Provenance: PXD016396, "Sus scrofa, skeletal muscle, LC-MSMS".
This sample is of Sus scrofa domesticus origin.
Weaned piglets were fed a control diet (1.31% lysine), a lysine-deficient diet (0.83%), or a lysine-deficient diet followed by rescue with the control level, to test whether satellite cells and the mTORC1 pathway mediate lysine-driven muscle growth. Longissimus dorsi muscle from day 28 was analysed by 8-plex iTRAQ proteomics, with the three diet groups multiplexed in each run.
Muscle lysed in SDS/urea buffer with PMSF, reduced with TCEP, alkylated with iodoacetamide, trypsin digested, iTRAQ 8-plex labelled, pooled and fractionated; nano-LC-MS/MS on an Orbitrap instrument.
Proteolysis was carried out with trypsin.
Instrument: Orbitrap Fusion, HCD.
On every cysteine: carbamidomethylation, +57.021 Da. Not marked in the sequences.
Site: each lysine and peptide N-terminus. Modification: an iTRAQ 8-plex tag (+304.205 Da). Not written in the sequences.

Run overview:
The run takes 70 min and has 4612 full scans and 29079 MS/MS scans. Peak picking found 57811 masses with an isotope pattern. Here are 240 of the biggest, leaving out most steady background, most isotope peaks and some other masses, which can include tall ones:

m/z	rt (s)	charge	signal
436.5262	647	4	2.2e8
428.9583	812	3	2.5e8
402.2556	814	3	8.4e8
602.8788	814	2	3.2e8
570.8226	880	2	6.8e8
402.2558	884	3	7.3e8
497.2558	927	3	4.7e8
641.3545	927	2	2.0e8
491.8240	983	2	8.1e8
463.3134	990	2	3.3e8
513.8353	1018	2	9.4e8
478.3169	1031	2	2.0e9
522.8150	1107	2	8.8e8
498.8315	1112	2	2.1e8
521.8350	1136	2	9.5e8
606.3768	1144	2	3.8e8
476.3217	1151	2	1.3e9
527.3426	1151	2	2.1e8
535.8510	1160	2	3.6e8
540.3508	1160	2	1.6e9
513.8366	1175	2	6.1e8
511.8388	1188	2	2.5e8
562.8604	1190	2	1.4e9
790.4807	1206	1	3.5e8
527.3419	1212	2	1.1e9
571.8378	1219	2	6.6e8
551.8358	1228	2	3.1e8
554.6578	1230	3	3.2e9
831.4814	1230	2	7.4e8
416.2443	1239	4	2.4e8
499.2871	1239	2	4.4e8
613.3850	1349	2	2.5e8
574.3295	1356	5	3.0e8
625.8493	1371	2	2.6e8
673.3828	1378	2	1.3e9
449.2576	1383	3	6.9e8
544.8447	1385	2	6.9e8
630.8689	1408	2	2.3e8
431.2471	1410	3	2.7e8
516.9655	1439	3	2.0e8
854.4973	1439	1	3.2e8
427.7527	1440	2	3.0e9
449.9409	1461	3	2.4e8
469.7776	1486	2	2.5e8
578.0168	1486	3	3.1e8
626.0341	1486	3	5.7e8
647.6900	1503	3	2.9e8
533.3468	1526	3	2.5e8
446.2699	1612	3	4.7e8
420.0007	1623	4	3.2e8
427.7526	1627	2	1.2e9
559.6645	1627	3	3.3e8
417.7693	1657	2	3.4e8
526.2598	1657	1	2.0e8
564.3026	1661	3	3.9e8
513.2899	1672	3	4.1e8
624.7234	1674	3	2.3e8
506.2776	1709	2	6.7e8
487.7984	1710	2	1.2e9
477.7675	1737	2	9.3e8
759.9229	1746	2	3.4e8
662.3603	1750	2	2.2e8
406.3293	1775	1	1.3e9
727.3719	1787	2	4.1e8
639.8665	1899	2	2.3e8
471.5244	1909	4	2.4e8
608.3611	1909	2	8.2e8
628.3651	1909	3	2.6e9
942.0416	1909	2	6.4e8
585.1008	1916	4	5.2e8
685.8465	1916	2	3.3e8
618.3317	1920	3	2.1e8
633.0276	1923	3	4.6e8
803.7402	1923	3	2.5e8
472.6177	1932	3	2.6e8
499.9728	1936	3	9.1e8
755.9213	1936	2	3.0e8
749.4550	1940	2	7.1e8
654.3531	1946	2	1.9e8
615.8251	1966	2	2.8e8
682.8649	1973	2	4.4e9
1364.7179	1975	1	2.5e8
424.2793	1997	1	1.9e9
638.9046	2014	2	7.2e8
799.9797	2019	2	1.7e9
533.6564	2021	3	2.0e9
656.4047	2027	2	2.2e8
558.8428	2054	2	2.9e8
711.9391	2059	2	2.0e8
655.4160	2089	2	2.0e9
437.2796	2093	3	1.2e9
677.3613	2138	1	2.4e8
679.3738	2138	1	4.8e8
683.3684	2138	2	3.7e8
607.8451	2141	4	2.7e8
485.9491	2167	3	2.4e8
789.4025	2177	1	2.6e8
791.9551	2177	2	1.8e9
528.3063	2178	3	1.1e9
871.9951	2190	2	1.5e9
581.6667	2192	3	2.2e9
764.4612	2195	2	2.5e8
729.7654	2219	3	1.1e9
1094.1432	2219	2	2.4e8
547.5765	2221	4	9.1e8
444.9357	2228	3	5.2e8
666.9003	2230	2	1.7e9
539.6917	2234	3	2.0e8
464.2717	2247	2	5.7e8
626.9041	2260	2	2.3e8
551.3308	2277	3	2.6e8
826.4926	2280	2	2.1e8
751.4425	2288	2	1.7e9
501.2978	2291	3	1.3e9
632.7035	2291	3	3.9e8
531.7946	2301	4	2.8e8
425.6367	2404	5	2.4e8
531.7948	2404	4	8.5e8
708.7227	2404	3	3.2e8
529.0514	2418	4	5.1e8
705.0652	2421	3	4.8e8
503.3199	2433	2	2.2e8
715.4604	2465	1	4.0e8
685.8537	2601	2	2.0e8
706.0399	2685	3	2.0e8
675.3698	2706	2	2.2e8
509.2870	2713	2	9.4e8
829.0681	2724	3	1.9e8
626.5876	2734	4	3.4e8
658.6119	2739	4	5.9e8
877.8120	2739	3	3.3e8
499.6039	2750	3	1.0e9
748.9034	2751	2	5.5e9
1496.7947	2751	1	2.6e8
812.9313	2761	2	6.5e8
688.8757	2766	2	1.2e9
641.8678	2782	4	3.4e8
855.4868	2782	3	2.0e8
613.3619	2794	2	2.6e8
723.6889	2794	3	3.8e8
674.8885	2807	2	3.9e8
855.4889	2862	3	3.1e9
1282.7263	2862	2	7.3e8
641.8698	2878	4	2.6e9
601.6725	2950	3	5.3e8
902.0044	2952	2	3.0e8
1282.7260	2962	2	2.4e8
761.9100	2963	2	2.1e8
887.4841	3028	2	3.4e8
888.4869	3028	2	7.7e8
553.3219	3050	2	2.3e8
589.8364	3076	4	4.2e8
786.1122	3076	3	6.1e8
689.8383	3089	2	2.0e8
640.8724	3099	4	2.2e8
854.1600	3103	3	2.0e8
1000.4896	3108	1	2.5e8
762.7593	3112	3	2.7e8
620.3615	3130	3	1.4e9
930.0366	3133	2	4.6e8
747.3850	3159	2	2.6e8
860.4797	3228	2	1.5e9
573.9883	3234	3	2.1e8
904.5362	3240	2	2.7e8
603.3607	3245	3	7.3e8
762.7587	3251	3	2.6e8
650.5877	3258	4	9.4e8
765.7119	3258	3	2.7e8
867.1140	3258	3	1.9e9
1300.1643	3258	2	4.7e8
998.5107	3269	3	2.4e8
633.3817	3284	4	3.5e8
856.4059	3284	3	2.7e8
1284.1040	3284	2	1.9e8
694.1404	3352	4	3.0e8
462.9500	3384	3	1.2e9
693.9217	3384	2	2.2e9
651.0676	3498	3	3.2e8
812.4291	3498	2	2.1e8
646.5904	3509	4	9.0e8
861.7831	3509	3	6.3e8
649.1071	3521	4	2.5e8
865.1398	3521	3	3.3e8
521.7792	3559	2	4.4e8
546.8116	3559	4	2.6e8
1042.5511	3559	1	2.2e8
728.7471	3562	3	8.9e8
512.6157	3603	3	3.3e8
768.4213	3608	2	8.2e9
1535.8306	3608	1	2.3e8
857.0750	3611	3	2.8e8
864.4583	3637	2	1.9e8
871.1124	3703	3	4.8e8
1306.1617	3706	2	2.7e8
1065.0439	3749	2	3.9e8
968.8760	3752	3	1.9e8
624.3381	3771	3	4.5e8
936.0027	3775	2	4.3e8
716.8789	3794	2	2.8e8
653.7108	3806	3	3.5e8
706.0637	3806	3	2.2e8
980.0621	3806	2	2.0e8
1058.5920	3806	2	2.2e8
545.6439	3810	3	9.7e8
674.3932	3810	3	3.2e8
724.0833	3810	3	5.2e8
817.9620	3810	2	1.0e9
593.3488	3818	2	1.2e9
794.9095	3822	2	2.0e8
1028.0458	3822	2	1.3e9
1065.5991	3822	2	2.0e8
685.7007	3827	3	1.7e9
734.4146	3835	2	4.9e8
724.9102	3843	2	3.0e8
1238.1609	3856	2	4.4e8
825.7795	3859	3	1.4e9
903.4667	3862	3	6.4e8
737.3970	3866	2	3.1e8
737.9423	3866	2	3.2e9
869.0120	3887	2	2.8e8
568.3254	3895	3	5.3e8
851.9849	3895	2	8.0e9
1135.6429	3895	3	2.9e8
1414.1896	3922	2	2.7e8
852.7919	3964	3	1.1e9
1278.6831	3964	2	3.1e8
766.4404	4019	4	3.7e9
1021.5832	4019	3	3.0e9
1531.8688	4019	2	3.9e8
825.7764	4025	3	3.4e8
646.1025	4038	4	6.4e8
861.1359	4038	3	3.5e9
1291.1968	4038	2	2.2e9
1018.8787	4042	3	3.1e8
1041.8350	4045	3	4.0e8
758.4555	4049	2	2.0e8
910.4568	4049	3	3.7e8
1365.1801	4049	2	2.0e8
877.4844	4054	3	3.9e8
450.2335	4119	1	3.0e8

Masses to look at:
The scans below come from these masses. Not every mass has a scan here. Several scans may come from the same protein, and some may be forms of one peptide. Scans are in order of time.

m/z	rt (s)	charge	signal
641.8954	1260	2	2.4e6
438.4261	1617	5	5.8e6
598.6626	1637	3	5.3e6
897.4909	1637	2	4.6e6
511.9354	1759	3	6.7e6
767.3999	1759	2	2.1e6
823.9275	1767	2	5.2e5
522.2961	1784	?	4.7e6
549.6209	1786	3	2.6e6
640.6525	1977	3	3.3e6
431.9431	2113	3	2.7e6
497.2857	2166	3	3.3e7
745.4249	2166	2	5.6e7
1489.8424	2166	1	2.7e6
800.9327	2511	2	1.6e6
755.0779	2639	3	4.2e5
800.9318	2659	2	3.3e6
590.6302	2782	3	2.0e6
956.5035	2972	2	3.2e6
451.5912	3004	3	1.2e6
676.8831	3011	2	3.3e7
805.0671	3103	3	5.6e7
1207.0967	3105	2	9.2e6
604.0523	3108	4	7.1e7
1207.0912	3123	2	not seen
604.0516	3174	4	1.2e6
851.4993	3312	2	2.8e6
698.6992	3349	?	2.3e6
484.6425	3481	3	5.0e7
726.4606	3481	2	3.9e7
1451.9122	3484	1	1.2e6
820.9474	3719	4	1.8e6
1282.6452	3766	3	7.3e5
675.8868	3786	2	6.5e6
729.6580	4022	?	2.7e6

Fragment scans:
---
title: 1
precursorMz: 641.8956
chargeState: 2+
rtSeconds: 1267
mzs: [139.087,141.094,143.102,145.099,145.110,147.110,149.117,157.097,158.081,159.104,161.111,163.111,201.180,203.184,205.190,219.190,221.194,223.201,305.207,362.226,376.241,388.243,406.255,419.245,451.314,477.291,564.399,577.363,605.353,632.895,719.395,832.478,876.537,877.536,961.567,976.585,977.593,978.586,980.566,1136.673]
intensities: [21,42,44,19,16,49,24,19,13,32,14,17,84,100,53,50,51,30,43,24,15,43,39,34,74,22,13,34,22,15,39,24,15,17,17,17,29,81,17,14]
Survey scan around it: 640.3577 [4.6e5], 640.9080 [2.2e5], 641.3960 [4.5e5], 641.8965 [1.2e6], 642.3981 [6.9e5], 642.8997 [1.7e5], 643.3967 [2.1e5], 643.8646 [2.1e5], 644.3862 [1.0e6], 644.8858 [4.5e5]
Ranked matches:
- TAGANLK: near certain, 98%
Protein: Glyoxylate reductase/hydroxypyruvate reductase (GRHPR, A0A4X1VCF5)
Identified fragments:
406.26 → b1
451.31 → y1
477.29 → b2
564.40 → y2
605.35 → b4
632.90 → precursor-H2O^2
719.40 → b5
832.48 → b6
877.54 → y6

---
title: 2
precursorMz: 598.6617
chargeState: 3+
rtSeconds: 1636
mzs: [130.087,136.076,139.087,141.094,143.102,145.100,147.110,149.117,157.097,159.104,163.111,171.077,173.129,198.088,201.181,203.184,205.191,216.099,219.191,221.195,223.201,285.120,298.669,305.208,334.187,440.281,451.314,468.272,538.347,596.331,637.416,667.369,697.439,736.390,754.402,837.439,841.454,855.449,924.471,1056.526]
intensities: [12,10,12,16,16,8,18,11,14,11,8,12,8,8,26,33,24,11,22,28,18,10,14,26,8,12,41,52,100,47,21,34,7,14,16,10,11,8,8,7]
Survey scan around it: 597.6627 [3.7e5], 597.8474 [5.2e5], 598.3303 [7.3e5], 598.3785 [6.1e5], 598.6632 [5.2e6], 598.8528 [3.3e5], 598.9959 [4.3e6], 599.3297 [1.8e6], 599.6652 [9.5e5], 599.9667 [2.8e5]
Ranked matches:
- YQASTSNTVSK: near certain, 99%
Protein: Serum deprivation-response protein (A0A8D0IRC1)
Identified fragments:
136.08 → imm(Y)
198.09 → int NT-H2O
216.10 → int NT
440.28 → a1
451.31 → y1
468.27 → b1
538.35 → y2
596.33 → b2
637.42 → y3
667.37 → b3
736.39 → b4-H2O
754.40 → b4
837.44 → b5-H2O
855.45 → b5
924.47 → b6-H2O
1056.53 → b7

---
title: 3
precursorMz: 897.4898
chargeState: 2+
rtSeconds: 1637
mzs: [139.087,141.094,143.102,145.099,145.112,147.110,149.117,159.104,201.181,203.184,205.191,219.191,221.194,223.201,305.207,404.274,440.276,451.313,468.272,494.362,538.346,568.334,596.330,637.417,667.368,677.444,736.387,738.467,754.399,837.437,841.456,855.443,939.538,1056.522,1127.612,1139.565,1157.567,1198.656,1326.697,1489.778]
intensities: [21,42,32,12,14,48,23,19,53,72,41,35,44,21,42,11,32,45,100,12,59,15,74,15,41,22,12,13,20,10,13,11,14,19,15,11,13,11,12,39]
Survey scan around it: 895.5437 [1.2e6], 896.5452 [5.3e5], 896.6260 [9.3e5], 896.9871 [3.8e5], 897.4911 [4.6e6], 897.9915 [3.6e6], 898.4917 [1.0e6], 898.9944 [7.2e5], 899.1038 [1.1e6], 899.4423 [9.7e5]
The same neutral mass as scan 2, in a different charge state and at about the same time. Recurring here: that scan's b2, b3, b4, b5, b7, y1, y2 and y3.
Ranked matches:
- YQASTSNTVSK: near certain, 99%
Protein: Serum deprivation-response protein (A0A8D0IRC1)
Identified fragments:
440.28 → a1
451.31 → y1
468.27 → b1
538.35 → y2
568.33 → a2
596.33 → b2
637.42 → y3
667.37 → b3
736.39 → b4-H2O
738.47 → y4
754.40 → b4
837.44 → b5-H2O
855.44 → b5
939.54 → y6
1056.52 → b7
1127.61 → y8
1139.57 → b8-H2O
1157.57 → b8
1198.66 → y9
1326.70 → y10

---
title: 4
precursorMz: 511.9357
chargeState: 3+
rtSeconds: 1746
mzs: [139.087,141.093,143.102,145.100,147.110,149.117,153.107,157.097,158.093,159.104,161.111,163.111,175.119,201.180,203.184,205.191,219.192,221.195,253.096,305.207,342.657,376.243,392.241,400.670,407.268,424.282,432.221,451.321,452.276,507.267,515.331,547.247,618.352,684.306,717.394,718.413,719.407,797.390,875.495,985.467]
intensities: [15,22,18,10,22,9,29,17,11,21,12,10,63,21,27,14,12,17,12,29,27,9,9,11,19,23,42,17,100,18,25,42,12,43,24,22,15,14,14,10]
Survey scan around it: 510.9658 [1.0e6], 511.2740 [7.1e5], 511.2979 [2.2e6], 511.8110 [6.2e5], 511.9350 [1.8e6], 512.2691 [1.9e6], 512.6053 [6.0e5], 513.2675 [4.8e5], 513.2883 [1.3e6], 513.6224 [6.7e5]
Ranked matches:
- FPSTLHDQER: near certain, 99%
Protein: Protein phosphatase 1 regulatory subunit 3A (PPP1R3A, A0A8D2BJC8)
Identified fragments:
158.09 → y1-NH3
175.12 → y1
253.10 → int HD
342.66 → y5^2
424.28 → a1
432.22 → y3
452.28 → b1
547.25 → y4
618.35 → b3-H2O
684.31 → y5
719.41 → b4-H2O
797.39 → y6
985.47 → y8

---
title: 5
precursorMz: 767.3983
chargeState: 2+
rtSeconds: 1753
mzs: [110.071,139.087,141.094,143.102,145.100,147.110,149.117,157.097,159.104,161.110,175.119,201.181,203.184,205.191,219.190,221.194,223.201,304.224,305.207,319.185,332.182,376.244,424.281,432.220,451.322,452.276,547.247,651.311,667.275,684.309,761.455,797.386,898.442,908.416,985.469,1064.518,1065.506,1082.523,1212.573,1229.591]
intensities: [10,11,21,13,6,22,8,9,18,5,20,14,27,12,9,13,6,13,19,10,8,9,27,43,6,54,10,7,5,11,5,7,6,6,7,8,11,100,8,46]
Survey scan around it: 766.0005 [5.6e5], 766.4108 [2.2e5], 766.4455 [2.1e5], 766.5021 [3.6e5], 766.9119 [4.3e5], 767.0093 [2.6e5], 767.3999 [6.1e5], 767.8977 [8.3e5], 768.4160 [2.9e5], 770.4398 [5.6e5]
Same neutral mass as scan 4, at another charge and at about the same time. The peaks in common include that scan's b1, y1, y3, y4, y5, y6 and y8.
Ranked matches:
- FPSTLHDQER: near certain, 99%
Protein: Protein phosphatase 1 regulatory subunit 3A (PPP1R3A, A0A8D2BJC8)
Identified fragments:
110.07 → imm(H)
175.12 → y1
424.28 → a1
432.22 → y3
452.28 → b1
547.25 → y4
651.31 → int PSTLHD
667.28 → y5-NH3
684.31 → y5
797.39 → y6
898.44 → y7
985.47 → y8
1064.52 → y9-H2O
1065.51 → y9-NH3
1082.52 → y9

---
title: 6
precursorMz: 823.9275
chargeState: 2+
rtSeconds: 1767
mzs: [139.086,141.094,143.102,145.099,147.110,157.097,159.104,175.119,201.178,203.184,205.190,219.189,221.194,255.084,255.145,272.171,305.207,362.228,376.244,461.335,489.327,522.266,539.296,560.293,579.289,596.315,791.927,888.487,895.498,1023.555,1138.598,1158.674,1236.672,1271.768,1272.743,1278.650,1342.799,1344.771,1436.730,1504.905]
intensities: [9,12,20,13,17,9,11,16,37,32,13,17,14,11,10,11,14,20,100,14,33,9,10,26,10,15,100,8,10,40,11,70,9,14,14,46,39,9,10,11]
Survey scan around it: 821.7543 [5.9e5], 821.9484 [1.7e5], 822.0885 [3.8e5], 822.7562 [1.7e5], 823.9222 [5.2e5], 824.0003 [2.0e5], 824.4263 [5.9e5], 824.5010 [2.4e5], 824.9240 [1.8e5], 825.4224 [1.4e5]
Ranked matches:
- GM(+15.99)DGASIVGPP(+15.99)GPR: likely, 70%
- another sequence or form: long shot, 30%
Protein: Collagen alpha-1(XV) chain (A0A480QLU3), if the peptide is right
Identified fragments:
175.12 → y1
255.15 → y2-NH3
272.17 → y2
362.23 → b1
522.27 → y5-NH3
539.30 → y5
560.29 → b3-CH4SO
579.29 → y6-NH3
596.32 → y6
791.93 → precursor-CH4SO^2
895.50 → y9
1023.56 → y11
1138.60 → y12

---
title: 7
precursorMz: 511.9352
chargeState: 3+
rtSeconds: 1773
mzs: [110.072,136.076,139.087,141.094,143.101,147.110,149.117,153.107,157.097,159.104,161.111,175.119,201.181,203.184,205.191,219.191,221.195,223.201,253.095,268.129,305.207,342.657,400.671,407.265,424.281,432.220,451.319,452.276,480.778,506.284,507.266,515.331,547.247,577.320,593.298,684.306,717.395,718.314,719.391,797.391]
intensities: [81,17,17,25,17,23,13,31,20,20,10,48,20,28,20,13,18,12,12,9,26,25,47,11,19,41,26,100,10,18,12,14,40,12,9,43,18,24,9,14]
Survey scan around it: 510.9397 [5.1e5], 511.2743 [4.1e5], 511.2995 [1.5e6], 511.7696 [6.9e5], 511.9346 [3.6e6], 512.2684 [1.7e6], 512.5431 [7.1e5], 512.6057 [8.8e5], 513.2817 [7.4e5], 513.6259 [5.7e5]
Same precursor as scan 4 and at about the same time. The peaks in common include scan 4's y1, y3, y4, y5, y5^2 and y6.
Ranked matches:
- FPSTLHDQER: near certain, 99%
Protein: Protein phosphatase 1 regulatory subunit 3A (PPP1R3A, A0A8D2BJC8)
Identified fragments:
110.07 → imm(H)
175.12 → y1
253.10 → int HD
342.66 → y5^2
432.22 → y3
547.25 → y4
684.31 → y5
797.39 → y6

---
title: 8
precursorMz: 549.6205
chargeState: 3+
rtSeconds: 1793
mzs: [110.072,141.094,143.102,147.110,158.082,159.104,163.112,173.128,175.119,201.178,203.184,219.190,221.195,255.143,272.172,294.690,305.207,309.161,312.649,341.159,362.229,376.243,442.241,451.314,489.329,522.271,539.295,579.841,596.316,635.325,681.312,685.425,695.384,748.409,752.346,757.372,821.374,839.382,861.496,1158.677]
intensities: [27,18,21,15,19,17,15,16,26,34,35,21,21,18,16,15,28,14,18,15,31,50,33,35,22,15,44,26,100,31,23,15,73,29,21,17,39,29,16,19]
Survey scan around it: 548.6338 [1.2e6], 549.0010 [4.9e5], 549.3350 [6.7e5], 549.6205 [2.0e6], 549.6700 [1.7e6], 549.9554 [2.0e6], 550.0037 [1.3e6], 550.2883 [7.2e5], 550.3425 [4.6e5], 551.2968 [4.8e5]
Ranked matches:
- GM(+15.99)DGASIVGPP(+15.99)GPR: likely, 70%
- another sequence or form: long shot, 30%
Protein: Collagen alpha-1(XV) chain (A0A480QLU3), if the peptide is right
Identified fragments:
175.12 → y1
255.14 → y2-NH3
272.17 → y2
362.23 → b1
442.24 → y4
522.27 → y5-NH3
539.30 → y5
596.32 → y6
681.31 → b4
695.38 → y7
752.35 → b5
821.37 → b6-H2O
839.38 → b6

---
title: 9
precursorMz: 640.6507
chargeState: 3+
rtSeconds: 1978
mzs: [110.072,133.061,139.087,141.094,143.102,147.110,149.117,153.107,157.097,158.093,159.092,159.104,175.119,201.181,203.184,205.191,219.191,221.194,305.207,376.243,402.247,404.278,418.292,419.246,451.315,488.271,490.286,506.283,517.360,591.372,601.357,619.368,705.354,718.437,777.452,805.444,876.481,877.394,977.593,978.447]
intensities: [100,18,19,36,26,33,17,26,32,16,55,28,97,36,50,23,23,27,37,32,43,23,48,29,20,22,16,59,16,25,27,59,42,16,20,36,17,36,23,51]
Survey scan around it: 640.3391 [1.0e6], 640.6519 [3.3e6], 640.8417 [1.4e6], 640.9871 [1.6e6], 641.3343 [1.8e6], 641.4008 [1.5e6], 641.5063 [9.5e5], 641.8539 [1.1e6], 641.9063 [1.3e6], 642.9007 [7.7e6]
Ranked matches:
- NSLWHTGDTSDQVR: near certain, 99%
Protein: Thrombospondin-4 (THBS4, A0A8D1EN72)
Identified fragments:
110.07 → imm(H)
158.09 → y1-NH3
159.09 → imm(W)
175.12 → y1
402.25 → y3
488.27 → b2-H2O
506.28 → b2
591.37 → a3
601.36 → b3-H2O
619.37 → b3
705.35 → y6
777.45 → a4
805.44 → b4
877.39 → y8
978.45 → y9

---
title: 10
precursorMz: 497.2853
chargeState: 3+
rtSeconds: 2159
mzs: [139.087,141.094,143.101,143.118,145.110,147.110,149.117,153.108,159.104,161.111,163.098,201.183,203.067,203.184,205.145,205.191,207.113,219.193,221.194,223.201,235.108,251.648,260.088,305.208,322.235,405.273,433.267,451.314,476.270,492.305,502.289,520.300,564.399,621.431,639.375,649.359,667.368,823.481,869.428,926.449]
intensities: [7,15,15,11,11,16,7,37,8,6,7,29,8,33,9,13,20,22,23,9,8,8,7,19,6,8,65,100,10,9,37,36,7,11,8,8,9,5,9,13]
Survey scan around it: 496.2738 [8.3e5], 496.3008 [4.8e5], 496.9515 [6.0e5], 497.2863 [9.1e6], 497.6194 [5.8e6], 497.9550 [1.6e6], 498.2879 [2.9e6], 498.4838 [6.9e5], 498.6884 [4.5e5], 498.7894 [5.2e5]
Ranked matches:
- QSFSDGLK: near certain, 99%
Protein: Hemoglobin subunit beta (HBB, P02067) (or a close relative)
Identified fragments:
203.07 → int SD
207.11 → int SF-CO
235.11 → int SF
260.09 → int SDG
405.27 → a1
433.27 → b1
451.31 → y1
492.31 → a2
502.29 → b2-H2O
520.30 → b2
564.40 → y2
639.38 → a3
649.36 → b3-H2O
667.37 → b3
823.48 → y5
869.43 → b5
926.45 → b6

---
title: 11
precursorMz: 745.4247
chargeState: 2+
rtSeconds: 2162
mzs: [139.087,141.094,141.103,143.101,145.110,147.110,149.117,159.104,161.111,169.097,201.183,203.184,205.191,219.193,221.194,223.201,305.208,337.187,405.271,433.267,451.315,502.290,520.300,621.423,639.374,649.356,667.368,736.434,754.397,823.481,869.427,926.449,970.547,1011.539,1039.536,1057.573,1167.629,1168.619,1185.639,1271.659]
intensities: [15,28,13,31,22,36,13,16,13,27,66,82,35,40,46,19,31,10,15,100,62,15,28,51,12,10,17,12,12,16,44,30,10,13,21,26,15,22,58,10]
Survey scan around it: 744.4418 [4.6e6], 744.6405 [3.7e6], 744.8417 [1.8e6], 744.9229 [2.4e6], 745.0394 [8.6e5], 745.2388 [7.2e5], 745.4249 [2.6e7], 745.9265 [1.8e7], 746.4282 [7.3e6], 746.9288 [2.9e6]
The same neutral mass as scan 10, at another charge and at about the same time. Shared peaks include that scan's b1, b2, b3, b5, b6, y1 and y5.
Ranked matches:
- QSFSDGLK: near certain, 99%
Protein: Hemoglobin subunit beta (HBB, P02067) (or a close relative)
Identified fragments:
405.27 → a1
433.27 → b1
451.32 → y1
502.29 → b2-H2O
520.30 → b2
621.42 → y3
639.37 → a3
649.36 → b3-H2O
667.37 → b3
754.40 → b4
823.48 → y5
869.43 → b5
926.45 → b6
970.55 → y6
1011.54 → a7
1039.54 → b7
1057.57 → y7

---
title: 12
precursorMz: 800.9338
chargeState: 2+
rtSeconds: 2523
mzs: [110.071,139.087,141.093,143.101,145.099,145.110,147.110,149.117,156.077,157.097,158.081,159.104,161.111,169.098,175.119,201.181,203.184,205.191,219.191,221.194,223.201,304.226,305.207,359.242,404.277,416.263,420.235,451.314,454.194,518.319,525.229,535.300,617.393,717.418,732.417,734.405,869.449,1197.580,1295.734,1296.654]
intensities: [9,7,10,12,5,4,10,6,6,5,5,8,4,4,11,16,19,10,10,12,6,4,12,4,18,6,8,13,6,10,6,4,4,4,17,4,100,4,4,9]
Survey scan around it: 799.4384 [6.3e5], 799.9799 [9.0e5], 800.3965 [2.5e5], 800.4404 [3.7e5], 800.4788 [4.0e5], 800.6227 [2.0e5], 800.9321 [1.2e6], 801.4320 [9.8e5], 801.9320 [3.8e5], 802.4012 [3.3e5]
Ranked matches:
- VNVDE(-18.01)VGGEALGR: toss-up, 45%
- VNVDEVGGE(-18.01)ALGR: toss-up, 45%
- another sequence or form: long shot, 10%
The peaks do not settle the modification site.
Protein: Hemoglobin subunit beta (HBB, P02067) (or a close relative)
Identified fragments (top candidate):
157.10 → int VG
175.12 → y1
404.28 → b1
416.26 → y4
518.32 → b2
617.39 → b3
732.42 → b4
869.45 → y9
1197.58 → y12

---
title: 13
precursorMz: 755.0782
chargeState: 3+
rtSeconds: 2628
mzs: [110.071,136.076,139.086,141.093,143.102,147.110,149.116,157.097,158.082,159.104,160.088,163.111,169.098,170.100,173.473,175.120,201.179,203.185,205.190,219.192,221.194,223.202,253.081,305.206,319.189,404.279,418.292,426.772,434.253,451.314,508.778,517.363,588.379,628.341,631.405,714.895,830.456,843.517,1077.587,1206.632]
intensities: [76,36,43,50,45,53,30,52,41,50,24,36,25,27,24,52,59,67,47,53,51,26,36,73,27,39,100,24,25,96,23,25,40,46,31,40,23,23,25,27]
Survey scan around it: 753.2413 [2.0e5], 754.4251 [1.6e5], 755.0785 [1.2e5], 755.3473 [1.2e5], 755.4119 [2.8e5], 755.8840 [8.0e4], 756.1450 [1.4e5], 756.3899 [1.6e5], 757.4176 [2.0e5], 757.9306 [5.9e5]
Ranked matches:
- LVNM(+15.99)LDAVQENQHK: very likely, 90%
Protein: Serum deprivation-response protein (A0A8D0IRC1)
Identified fragments:
110.07 → imm(H)
418.29 → b1
451.31 → y1
517.36 → b2
588.38 → y2
631.41 → b3
1077.59 → b7

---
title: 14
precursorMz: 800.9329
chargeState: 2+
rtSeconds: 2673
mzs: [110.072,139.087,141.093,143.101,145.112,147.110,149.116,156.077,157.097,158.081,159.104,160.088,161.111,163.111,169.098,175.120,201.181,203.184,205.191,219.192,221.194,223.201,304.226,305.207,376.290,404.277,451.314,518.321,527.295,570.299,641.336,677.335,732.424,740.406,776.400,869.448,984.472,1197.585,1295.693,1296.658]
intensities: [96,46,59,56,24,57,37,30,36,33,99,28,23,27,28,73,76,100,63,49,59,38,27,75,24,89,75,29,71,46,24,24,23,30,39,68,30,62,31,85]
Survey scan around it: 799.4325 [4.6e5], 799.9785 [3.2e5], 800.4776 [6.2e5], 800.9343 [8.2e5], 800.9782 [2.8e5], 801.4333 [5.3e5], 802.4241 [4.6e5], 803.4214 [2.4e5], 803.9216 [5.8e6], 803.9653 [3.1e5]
Ranked matches:
- VNVDEVGGE(-18.01)ALGR: likely, 80%
- another sequence or form: long shot, 20%
Protein: Hemoglobin subunit beta (HBB, P02067) (or a close relative), if the peptide is right
Identified fragments:
175.12 → y1
376.29 → a1
404.28 → b1
518.32 → b2
527.30 → y5
641.34 → y7
732.42 → b4
740.41 → y8
869.45 → y9
984.47 → y10
1197.59 → y12

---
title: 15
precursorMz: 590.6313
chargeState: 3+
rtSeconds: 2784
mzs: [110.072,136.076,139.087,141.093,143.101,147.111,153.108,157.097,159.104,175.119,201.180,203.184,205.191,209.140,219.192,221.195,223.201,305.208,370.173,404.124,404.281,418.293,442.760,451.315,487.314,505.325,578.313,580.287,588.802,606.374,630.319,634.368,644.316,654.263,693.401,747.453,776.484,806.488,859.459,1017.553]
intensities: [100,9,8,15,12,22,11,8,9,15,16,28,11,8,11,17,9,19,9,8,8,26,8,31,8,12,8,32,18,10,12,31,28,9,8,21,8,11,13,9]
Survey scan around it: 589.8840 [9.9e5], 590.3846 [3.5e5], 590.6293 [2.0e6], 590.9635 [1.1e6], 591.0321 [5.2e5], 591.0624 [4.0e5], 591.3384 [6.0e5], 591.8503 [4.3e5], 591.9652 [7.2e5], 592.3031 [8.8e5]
Ranked matches:
- LSELHCDQLHVD: near certain, 99%
Protein: Hemoglobin subunit beta (HBB, P02067) (or a close relative)
Identified fragments:
110.07 → imm(H)
370.17 → y3
404.12 → int CDQ
418.29 → b1
442.76 → b5^2
487.31 → b2-H2O
505.33 → b2
580.29 → b7^2
606.37 → a3
634.37 → b3
644.32 → b8^2
747.45 → b4

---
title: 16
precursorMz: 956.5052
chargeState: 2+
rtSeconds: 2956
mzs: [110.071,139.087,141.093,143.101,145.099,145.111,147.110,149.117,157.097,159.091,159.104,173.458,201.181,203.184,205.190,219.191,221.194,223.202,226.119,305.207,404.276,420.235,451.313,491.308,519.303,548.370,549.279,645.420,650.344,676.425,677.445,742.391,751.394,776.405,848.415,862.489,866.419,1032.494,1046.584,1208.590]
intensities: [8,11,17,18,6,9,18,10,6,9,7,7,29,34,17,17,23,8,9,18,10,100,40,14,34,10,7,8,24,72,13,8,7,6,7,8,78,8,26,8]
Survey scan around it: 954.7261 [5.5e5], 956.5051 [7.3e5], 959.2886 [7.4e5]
Ranked matches:
- DVMTDPSWPQK: near certain, 99%
Protein: Collagen alpha-1(XV) chain (A0A480QLU3)
Identified fragments:
159.09 → imm(W)
420.24 → b1
451.31 → y1
491.31 → a2
519.30 → b2
650.34 → b3
676.43 → y3
751.39 → b4
848.42 → b5-H2O
862.49 → y4
866.42 → b5
1032.49 → b7-H2O
1046.58 → y6

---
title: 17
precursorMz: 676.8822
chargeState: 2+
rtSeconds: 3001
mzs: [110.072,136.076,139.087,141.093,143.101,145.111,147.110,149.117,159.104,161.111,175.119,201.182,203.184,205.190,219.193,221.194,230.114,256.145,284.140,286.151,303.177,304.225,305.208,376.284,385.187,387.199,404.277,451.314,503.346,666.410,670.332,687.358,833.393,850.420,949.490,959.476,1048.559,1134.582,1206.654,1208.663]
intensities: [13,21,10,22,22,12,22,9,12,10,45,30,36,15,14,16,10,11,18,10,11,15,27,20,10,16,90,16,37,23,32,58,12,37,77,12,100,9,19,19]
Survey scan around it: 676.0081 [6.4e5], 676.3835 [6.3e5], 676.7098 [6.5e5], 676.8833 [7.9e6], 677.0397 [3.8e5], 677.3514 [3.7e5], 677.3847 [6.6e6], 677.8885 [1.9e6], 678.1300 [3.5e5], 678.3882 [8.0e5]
Ranked matches:
- VVYPWTQR: near certain, 98%
Protein: Hemoglobin subunit beta (HBB, P02067) (or a close relative)
Identified fragments:
136.08 → imm(Y)
175.12 → y1
230.11 → int TQ
256.15 → int PW-CO
284.14 → int PW
286.15 → y2-NH3
303.18 → y2
376.28 → a1
385.19 → int PWT
387.20 → y3-NH3
404.28 → b1
503.35 → b2
666.41 → b3
670.33 → y5-NH3
687.36 → y5
833.39 → y6-NH3
850.42 → y6
949.49 → y7

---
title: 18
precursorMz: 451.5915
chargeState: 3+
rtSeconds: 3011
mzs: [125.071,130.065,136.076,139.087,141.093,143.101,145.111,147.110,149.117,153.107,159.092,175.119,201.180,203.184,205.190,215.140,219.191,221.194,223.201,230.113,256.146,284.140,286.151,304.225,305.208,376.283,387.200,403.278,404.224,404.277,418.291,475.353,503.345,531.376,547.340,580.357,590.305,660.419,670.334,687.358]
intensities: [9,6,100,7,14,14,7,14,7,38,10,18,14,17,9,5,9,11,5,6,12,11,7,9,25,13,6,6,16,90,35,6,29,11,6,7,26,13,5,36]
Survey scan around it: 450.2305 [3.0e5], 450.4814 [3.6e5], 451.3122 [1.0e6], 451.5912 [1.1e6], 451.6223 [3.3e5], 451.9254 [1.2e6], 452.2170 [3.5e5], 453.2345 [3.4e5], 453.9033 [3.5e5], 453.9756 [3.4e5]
Same neutral mass as scan 17, at another charge and at about the same time. Shared peaks include scan 17's b1, b2, y1 and y5.
Ranked matches:
- VVYPWTQR: near certain, 99%
Protein: Hemoglobin subunit beta (HBB, P02067) (or a close relative)
Identified fragments:
136.08 → imm(Y)
159.09 → imm(W)
175.12 → y1
230.11 → int TQ
256.15 → int PW-CO
284.14 → int PW
286.15 → y2-NH3
376.28 → a1
387.20 → y3-NH3
404.22 → y3
404.28 → b1
475.35 → a2
503.35 → b2
590.31 → y4
670.33 → y5-NH3
687.36 → y5

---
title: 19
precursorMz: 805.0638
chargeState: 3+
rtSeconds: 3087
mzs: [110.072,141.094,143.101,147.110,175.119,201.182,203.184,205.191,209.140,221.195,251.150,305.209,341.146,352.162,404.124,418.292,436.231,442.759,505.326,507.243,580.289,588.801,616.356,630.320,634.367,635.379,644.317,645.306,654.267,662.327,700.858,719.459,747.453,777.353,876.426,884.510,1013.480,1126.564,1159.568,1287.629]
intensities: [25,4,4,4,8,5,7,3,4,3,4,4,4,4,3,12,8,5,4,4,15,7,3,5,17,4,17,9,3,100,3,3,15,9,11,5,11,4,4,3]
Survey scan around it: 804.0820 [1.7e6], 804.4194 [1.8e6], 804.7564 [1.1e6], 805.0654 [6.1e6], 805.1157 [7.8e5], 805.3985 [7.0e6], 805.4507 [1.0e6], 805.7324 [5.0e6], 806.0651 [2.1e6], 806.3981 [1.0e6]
Against scan 15, the neutral mass is about 643.30 Da heavier. Shared peaks include that scan's b1, b2, b3, b4, b5^2, b7^2 and b8^2. Moved by the same mass: that scan's y3 to 1013.48 (y8 here).
Ranked matches:
- LSELHCDQLHVDPENFR: near certain, 99%
Protein: Hemoglobin subunit beta (HBB, P02067) (or a close relative)
Identified fragments:
110.07 → imm(H)
175.12 → y1
251.15 → int LH
341.15 → int PEN
352.16 → int HVD
404.12 → int CDQ
418.29 → b1
436.23 → y3
442.76 → b5^2
505.33 → b2
507.24 → y8^2
580.29 → b7^2
616.36 → b3-H2O
634.37 → b3
644.32 → b8^2
645.31 → y5-NH3
662.33 → y5
700.86 → b9^2
719.46 → a4
747.45 → b4
777.35 → y6
876.43 → y7
884.51 → b5
1013.48 → y8
1126.56 → y9
1159.57 → b7
1287.63 → b8

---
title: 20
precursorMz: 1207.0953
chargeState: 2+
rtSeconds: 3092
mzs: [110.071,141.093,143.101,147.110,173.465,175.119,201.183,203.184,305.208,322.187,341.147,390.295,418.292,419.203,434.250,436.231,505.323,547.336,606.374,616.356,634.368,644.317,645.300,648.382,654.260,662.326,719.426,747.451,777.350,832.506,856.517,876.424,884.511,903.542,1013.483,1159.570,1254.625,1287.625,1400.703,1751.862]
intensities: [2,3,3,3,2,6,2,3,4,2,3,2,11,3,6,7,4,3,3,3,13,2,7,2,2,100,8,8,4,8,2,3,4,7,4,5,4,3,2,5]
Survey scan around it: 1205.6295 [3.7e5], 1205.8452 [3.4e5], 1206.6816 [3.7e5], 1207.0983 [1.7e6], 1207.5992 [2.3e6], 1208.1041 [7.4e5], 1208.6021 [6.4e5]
The same neutral mass as scan 19, in a different charge state and at about the same time. The peaks in common include that scan's b8, b8^2, y1, y3, y5, y6, y7 and y8.
Ranked matches:
- LSELHCDQLHVDPENFR: near certain, 99%
Protein: Hemoglobin subunit beta (HBB, P02067) (or a close relative)
Identified fragments:
110.07 → imm(H)
175.12 → y1
322.19 → y2
341.15 → int PEN
390.30 → a1
418.29 → b1
419.20 → y3-NH3
436.23 → y3
505.32 → b2
606.37 → a3
616.36 → b3-H2O
634.37 → b3
644.32 → b8^2
645.30 → y5-NH3
662.33 → y5
747.45 → b4
777.35 → y6
856.52 → a5
876.42 → y7
884.51 → b5
1013.48 → y8
1159.57 → b7
1254.63 → y10
1287.63 → b8
1400.70 → b9
1751.86 → b12

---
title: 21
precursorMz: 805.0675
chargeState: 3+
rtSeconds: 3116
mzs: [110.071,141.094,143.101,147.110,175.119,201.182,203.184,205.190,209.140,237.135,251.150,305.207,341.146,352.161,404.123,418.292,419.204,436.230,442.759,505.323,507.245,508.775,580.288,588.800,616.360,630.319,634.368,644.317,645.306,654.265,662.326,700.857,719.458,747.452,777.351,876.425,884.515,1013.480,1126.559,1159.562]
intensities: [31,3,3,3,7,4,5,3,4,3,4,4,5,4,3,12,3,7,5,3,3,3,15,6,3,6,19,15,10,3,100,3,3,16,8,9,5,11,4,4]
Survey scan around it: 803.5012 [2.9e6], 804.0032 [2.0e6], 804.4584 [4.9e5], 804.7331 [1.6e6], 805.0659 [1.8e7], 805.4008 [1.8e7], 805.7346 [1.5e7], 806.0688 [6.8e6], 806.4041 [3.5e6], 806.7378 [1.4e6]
The same neutral mass as scan 20, in a different charge state and at about the same time. Recurring here: that scan's b7, b8^2, y1, y3, y5, y6, y7 and y8.
Ranked matches:
- LSELHCDQLHVDPENFR: near certain, 99%
Protein: Hemoglobin subunit beta (HBB, P02067) (or a close relative)
Identified fragments:
110.07 → imm(H)
175.12 → y1
209.14 → int HV-CO
237.14 → int HV
251.15 → int LH
341.15 → int PEN
352.16 → int HVD
404.12 → int CDQ
418.29 → b1
419.20 → y3-NH3
436.23 → y3
442.76 → b5^2
505.32 → b2
507.25 → y8^2
580.29 → b7^2
616.36 → b3-H2O
634.37 → b3
644.32 → b8^2
645.31 → y5-NH3
662.33 → y5
700.86 → b9^2
719.46 → a4
747.45 → b4
777.35 → y6
876.43 → y7
884.52 → b5
1013.48 → y8
1126.56 → y9
1159.56 → b7

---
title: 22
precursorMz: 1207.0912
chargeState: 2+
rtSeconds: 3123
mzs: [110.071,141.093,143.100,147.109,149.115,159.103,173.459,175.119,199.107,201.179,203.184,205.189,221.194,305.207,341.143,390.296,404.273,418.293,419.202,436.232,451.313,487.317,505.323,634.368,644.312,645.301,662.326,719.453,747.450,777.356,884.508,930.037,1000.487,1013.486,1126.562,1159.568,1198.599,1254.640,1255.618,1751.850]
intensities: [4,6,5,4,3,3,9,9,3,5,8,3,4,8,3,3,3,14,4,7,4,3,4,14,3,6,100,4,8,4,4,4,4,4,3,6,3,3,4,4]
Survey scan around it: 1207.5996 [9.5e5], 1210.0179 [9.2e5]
Same neutral mass as scan 19, in a different charge state. Recurring here: that scan's b7, b8^2, y1, y3, y5, y6, y8 and y9.
Ranked matches:
- LSELHCDQLHVDPENFR: near certain, 99%
Protein: Hemoglobin subunit beta (HBB, P02067) (or a close relative)
Identified fragments:
110.07 → imm(H)
175.12 → y1
341.14 → int PEN
390.30 → a1
418.29 → b1
419.20 → y3-NH3
436.23 → y3
487.32 → b2-H2O
505.32 → b2
634.37 → b3
644.31 → b8^2
645.30 → y5-NH3
662.33 → y5
719.45 → a4
747.45 → b4
777.36 → y6
884.51 → b5
1013.49 → y8
1126.56 → y9
1159.57 → b7
1198.60 → precursor-NH3^2
1254.64 → y10
1751.85 → b12

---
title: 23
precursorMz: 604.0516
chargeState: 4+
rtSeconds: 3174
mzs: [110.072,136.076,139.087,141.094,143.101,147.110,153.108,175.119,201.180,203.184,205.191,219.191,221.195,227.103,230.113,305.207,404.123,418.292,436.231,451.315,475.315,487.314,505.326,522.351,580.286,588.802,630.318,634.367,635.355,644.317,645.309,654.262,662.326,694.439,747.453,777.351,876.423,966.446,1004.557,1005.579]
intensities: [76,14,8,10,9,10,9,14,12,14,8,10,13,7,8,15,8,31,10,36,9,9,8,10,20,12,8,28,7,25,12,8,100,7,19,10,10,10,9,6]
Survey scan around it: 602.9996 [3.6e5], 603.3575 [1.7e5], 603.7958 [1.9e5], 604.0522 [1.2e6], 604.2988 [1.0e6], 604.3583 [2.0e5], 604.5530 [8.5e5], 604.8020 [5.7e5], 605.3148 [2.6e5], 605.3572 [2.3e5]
Same neutral mass as scan 20, at another charge. Recurring here: that scan's b3, b4, b8^2, y1, y3, y5, y6 and y7.
Ranked matches:
- LSELHCDQLHVDPENFR: near certain, 99%
Protein: Hemoglobin subunit beta (HBB, P02067) (or a close relative)
Identified fragments:
110.07 → imm(H)
175.12 → y1
227.10 → int PE
404.12 → int CDQ
418.29 → b1
436.23 → y3
487.31 → b2-H2O
505.33 → b2
580.29 → b7^2
634.37 → b3
644.32 → b8^2
645.31 → y5-NH3
662.33 → y5
747.45 → b4
777.35 → y6
876.42 → y7

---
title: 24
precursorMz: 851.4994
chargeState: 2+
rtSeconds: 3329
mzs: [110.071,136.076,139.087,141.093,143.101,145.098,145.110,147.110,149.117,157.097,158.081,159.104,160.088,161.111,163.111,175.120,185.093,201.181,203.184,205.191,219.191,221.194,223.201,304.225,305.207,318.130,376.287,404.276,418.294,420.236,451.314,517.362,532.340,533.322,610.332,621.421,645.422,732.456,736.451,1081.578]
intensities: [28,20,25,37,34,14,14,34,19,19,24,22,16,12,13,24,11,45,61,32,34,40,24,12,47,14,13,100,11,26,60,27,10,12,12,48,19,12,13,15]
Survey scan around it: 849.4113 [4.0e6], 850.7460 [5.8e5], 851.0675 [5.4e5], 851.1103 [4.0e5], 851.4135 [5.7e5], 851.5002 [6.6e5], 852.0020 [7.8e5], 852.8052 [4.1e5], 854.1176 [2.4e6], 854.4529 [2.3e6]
Compared with scan 11, this peptide measures about 212.15 Da heavier. The peaks in common include scan 11's y1 and y3. Shifted by that mass: scan 11's b1 to 645.42 (b3 here), b2 to 732.46 (b4 here), b5 to 1081.58 (b7 here).
Ranked matches:
- VLQSFSDGLK: near certain, 99%
Protein: Hemoglobin subunit beta (HBB, P02067) (or a close relative)
Identified fragments:
376.29 → a1
404.28 → b1
451.31 → y1
517.36 → b2
621.42 → y3
645.42 → b3
732.46 → b4
736.45 → y4
1081.58 → b7

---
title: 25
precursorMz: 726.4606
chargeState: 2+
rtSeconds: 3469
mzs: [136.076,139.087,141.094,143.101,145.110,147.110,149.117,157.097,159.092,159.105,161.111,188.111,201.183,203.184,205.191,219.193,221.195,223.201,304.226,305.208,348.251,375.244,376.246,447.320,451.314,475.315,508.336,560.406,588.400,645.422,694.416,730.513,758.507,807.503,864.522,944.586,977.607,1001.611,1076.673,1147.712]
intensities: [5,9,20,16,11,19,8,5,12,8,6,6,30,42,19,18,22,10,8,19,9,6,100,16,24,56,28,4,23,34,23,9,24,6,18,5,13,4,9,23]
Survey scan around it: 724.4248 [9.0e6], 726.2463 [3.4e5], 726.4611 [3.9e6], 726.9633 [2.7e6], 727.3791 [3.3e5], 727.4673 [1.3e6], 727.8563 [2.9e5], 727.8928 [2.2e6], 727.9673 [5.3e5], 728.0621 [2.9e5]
Ranked matches:
- AVLGLWGK: near certain, 99%
Protein: Hemoglobin subunit beta (HBB, P02067) (or a close relative)
Identified fragments:
159.09 → imm(W)
348.25 → a1
376.25 → b1
447.32 → a2
451.31 → y1
475.32 → b2
508.34 → y2
560.41 → a3
588.40 → b3
645.42 → b4
694.42 → y3
730.51 → a5
758.51 → b5
807.50 → y4
864.52 → y5
944.59 → b6
977.61 → y6
1001.61 → b7
1076.67 → y7

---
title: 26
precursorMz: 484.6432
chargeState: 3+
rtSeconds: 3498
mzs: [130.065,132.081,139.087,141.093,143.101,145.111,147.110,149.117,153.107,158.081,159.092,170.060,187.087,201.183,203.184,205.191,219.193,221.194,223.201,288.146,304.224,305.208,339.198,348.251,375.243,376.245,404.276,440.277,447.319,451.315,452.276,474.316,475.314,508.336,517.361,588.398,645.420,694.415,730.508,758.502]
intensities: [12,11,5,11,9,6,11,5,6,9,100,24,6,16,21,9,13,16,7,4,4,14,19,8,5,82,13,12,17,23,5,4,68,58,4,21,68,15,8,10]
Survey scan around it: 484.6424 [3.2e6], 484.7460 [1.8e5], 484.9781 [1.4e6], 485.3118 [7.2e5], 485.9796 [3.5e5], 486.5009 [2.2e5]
The same neutral mass as scan 25, at another charge and at about the same time. Recurring here: scan 25's b1, b2, b3, b4, b5, y1, y2 and y3.
Ranked matches:
- AVLGLWGK: near certain, 99%
Protein: Hemoglobin subunit beta (HBB, P02067) (or a close relative)
Identified fragments:
159.09 → imm(W)
305.21 → cleaved tag
339.20 → y3-NH3^2
348.25 → a1
376.25 → b1
447.32 → a2
451.32 → y1
475.31 → b2
508.34 → y2
588.40 → b3
645.42 → b4
694.42 → y3
730.51 → a5
758.50 → b5

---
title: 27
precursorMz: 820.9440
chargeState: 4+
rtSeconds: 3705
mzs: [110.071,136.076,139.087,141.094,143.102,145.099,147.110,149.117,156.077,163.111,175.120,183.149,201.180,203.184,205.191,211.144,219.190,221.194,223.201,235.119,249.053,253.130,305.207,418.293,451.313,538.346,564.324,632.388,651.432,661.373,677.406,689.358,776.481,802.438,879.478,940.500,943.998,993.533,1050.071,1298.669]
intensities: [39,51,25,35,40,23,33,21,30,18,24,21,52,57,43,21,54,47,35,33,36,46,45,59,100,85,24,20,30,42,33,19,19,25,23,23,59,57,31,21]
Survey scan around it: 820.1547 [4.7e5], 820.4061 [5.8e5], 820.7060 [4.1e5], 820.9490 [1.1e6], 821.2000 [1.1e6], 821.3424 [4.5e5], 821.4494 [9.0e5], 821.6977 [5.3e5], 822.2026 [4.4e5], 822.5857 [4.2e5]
Ranked matches: no peptide assigned

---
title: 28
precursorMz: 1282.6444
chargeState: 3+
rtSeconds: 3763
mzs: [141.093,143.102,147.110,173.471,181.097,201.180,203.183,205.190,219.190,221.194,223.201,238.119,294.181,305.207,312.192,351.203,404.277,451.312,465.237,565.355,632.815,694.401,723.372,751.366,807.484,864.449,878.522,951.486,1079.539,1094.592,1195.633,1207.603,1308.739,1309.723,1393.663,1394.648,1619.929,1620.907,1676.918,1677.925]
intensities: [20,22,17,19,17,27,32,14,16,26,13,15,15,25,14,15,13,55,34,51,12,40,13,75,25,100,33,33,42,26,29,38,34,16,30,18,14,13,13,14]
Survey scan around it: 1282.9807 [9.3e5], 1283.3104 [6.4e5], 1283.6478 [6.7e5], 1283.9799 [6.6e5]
Ranked matches:
- CTGQISQQGECSVETSLGPTILTSEALENK: near certain, 99%
Protein: Protein phosphatase 1 regulatory subunit 3A (PPP1R3A, A0A8D2BJC8)
Identified fragments:
294.18 → int PTI-H2O
312.19 → int PTI
451.31 → y1
465.24 → b1
565.36 → y2
694.40 → y3
723.37 → a4
751.37 → b4
807.48 → y4
864.45 → b5
878.52 → y5
951.49 → b6
1079.54 → b7
1094.59 → y7
1195.63 → y8
1207.60 → b8
1308.74 → y9
1393.66 → b10
1619.93 → y12
1676.92 → y13
1677.93 → y13 isotope

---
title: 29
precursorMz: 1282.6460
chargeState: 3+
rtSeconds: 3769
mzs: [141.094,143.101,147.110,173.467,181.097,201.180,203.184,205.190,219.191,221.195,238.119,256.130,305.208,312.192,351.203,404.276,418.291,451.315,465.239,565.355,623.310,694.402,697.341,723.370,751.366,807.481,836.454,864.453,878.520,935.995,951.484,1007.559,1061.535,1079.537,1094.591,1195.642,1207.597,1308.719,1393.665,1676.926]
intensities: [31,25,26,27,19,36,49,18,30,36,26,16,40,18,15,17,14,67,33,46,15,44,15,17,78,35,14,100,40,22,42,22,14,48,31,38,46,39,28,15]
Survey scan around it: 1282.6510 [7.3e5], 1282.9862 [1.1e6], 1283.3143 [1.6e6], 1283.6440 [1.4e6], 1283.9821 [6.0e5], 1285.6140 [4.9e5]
The same precursor as scan 28 and at about the same time. The peaks in common include that scan's y2, y3, y4, y5, y7, y8, y9 and y13.
Ranked matches:
- CTGQISQQGECSVETSLGPTILTSEALENK: near certain, 99%
Protein: Protein phosphatase 1 regulatory subunit 3A (PPP1R3A, A0A8D2BJC8)
Identified fragments:
312.19 → int PTI
451.32 → y1
465.24 → b1
565.36 → y2
623.31 → b3
694.40 → y3
723.37 → a4
751.37 → b4
807.48 → y4
836.45 → a5
864.45 → b5
878.52 → y5
951.48 → b6
1007.56 → y6
1061.54 → b7-H2O
1079.54 → b7
1094.59 → y7
1195.64 → y8
1207.60 → b8
1308.72 → y9
1393.67 → b10
1676.93 → y13

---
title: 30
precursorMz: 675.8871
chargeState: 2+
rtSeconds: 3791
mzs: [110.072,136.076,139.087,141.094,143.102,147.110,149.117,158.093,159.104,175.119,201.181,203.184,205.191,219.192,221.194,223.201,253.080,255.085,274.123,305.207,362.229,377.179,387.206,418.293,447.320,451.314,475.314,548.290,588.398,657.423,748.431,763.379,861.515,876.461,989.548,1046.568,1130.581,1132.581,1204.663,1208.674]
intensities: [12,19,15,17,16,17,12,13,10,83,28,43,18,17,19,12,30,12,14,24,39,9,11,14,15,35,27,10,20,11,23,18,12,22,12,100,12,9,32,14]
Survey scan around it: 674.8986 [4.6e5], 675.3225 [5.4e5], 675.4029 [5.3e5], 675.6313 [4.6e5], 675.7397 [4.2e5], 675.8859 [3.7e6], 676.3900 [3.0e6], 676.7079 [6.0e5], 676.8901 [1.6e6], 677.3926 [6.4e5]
Ranked matches:
- GLLCLLSDR: near certain, 99%
Protein: Glyoxylate reductase/hydroxypyruvate reductase (GRHPR, A0A4X1VCF5)
Identified fragments:
158.09 → y1-NH3
175.12 → y1
362.23 → b1
377.18 → y3
387.21 → int LLC
447.32 → a2
475.31 → b2
588.40 → b3
748.43 → b4
763.38 → y6
861.52 → b5
876.46 → y7
989.55 → y8

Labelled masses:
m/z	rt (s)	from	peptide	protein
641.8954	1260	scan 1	TAGANLK	GRHPR
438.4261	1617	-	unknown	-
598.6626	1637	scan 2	YQASTSNTVSK	Serum deprivation-response protein (A0A8D0IRC1)
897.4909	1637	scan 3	YQASTSNTVSK	Serum deprivation-response protein (A0A8D0IRC1)
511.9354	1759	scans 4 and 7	FPSTLHDQER	PPP1R3A
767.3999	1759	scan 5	FPSTLHDQER	PPP1R3A
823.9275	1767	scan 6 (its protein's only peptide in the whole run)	GM(+15.99)DGASIVGPP(+15.99)GPR (uncertain)	Collagen alpha-1(XV) chain (A0A480QLU3), if the peptide is right (rests on one peptide)
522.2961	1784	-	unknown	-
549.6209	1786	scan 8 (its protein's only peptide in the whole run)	GM(+15.99)DGASIVGPP(+15.99)GPR (uncertain)	Collagen alpha-1(XV) chain (A0A480QLU3), if the peptide is right (rests on one peptide)
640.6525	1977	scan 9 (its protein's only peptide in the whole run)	NSLWHTGDTSDQVR	THBS4 (rests on one peptide)
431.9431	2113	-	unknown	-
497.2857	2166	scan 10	QSFSDGLK	HBB (or a close relative)
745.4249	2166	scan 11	QSFSDGLK	HBB (or a close relative)
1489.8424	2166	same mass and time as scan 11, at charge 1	QSFSDGLK	HBB (or a close relative)
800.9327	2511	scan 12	VNVDE(-18.01)VGGEALGR (site uncertain)	HBB (or a close relative)
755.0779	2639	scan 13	LVNM(+15.99)LDAVQENQHK	Serum deprivation-response protein (A0A8D0IRC1)
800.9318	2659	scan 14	VNVDEVGGE(-18.01)ALGR (uncertain)	HBB (or a close relative), if the peptide is right
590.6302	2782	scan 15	LSELHCDQLHVD	HBB (or a close relative)
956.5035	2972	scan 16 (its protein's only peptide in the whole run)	DVMTDPSWPQK	Collagen alpha-1(XV) chain (A0A480QLU3) (rests on one peptide)
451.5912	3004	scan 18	VVYPWTQR	HBB (or a close relative)
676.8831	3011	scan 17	VVYPWTQR	HBB (or a close relative)
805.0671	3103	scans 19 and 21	LSELHCDQLHVDPENFR	HBB (or a close relative)
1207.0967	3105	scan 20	LSELHCDQLHVDPENFR	HBB (or a close relative)
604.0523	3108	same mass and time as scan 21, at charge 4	LSELHCDQLHVDPENFR	HBB (or a close relative)
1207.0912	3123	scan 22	LSELHCDQLHVDPENFR	HBB (or a close relative)
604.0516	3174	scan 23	LSELHCDQLHVDPENFR	HBB (or a close relative)
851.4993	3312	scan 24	VLQSFSDGLK	HBB (or a close relative)
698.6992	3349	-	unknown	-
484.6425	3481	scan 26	AVLGLWGK	HBB (or a close relative)
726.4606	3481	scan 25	AVLGLWGK	HBB (or a close relative)
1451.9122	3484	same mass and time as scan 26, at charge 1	AVLGLWGK	HBB (or a close relative)
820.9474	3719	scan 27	unknown	-
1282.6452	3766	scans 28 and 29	CTGQISQQGECSVETSLGPTILTSEALENK	PPP1R3A
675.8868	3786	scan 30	GLLCLLSDR	GRHPR
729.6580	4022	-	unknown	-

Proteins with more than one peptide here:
- Scans 1 and 30: 2 peptides of Glyoxylate reductase/hydroxypyruvate reductase (GRHPR, A0A4X1VCF5). These scans cover residues 54-62 and 70-76 of its 328 residues.
- Scans 2, 3 and 13: 2 peptides of Serum deprivation-response protein (A0A8D0IRC1). These scans cover residues 65-78 and 103-113 of its 424 residues.
- Scans 4, 5, 7, 28 and 29: 2 peptides of Protein phosphatase 1 regulatory subunit 3A (PPP1R3A, A0A8D2BJC8). These scans cover residues 528-537 and 988-1017 of its 1096 residues.
- Scans 10, 11, 12, 15, 17, 18, 19, 20, 21, 22, 23, 24, 25 and 26: 7 peptides of Hemoglobin subunit beta (HBB, P02067). These scans cover residues 11-31, 34-41, 68-77 and 89-105 of its 147 residues. 1 of the peptides could also come from a close relative. Scan 14 may belong here too.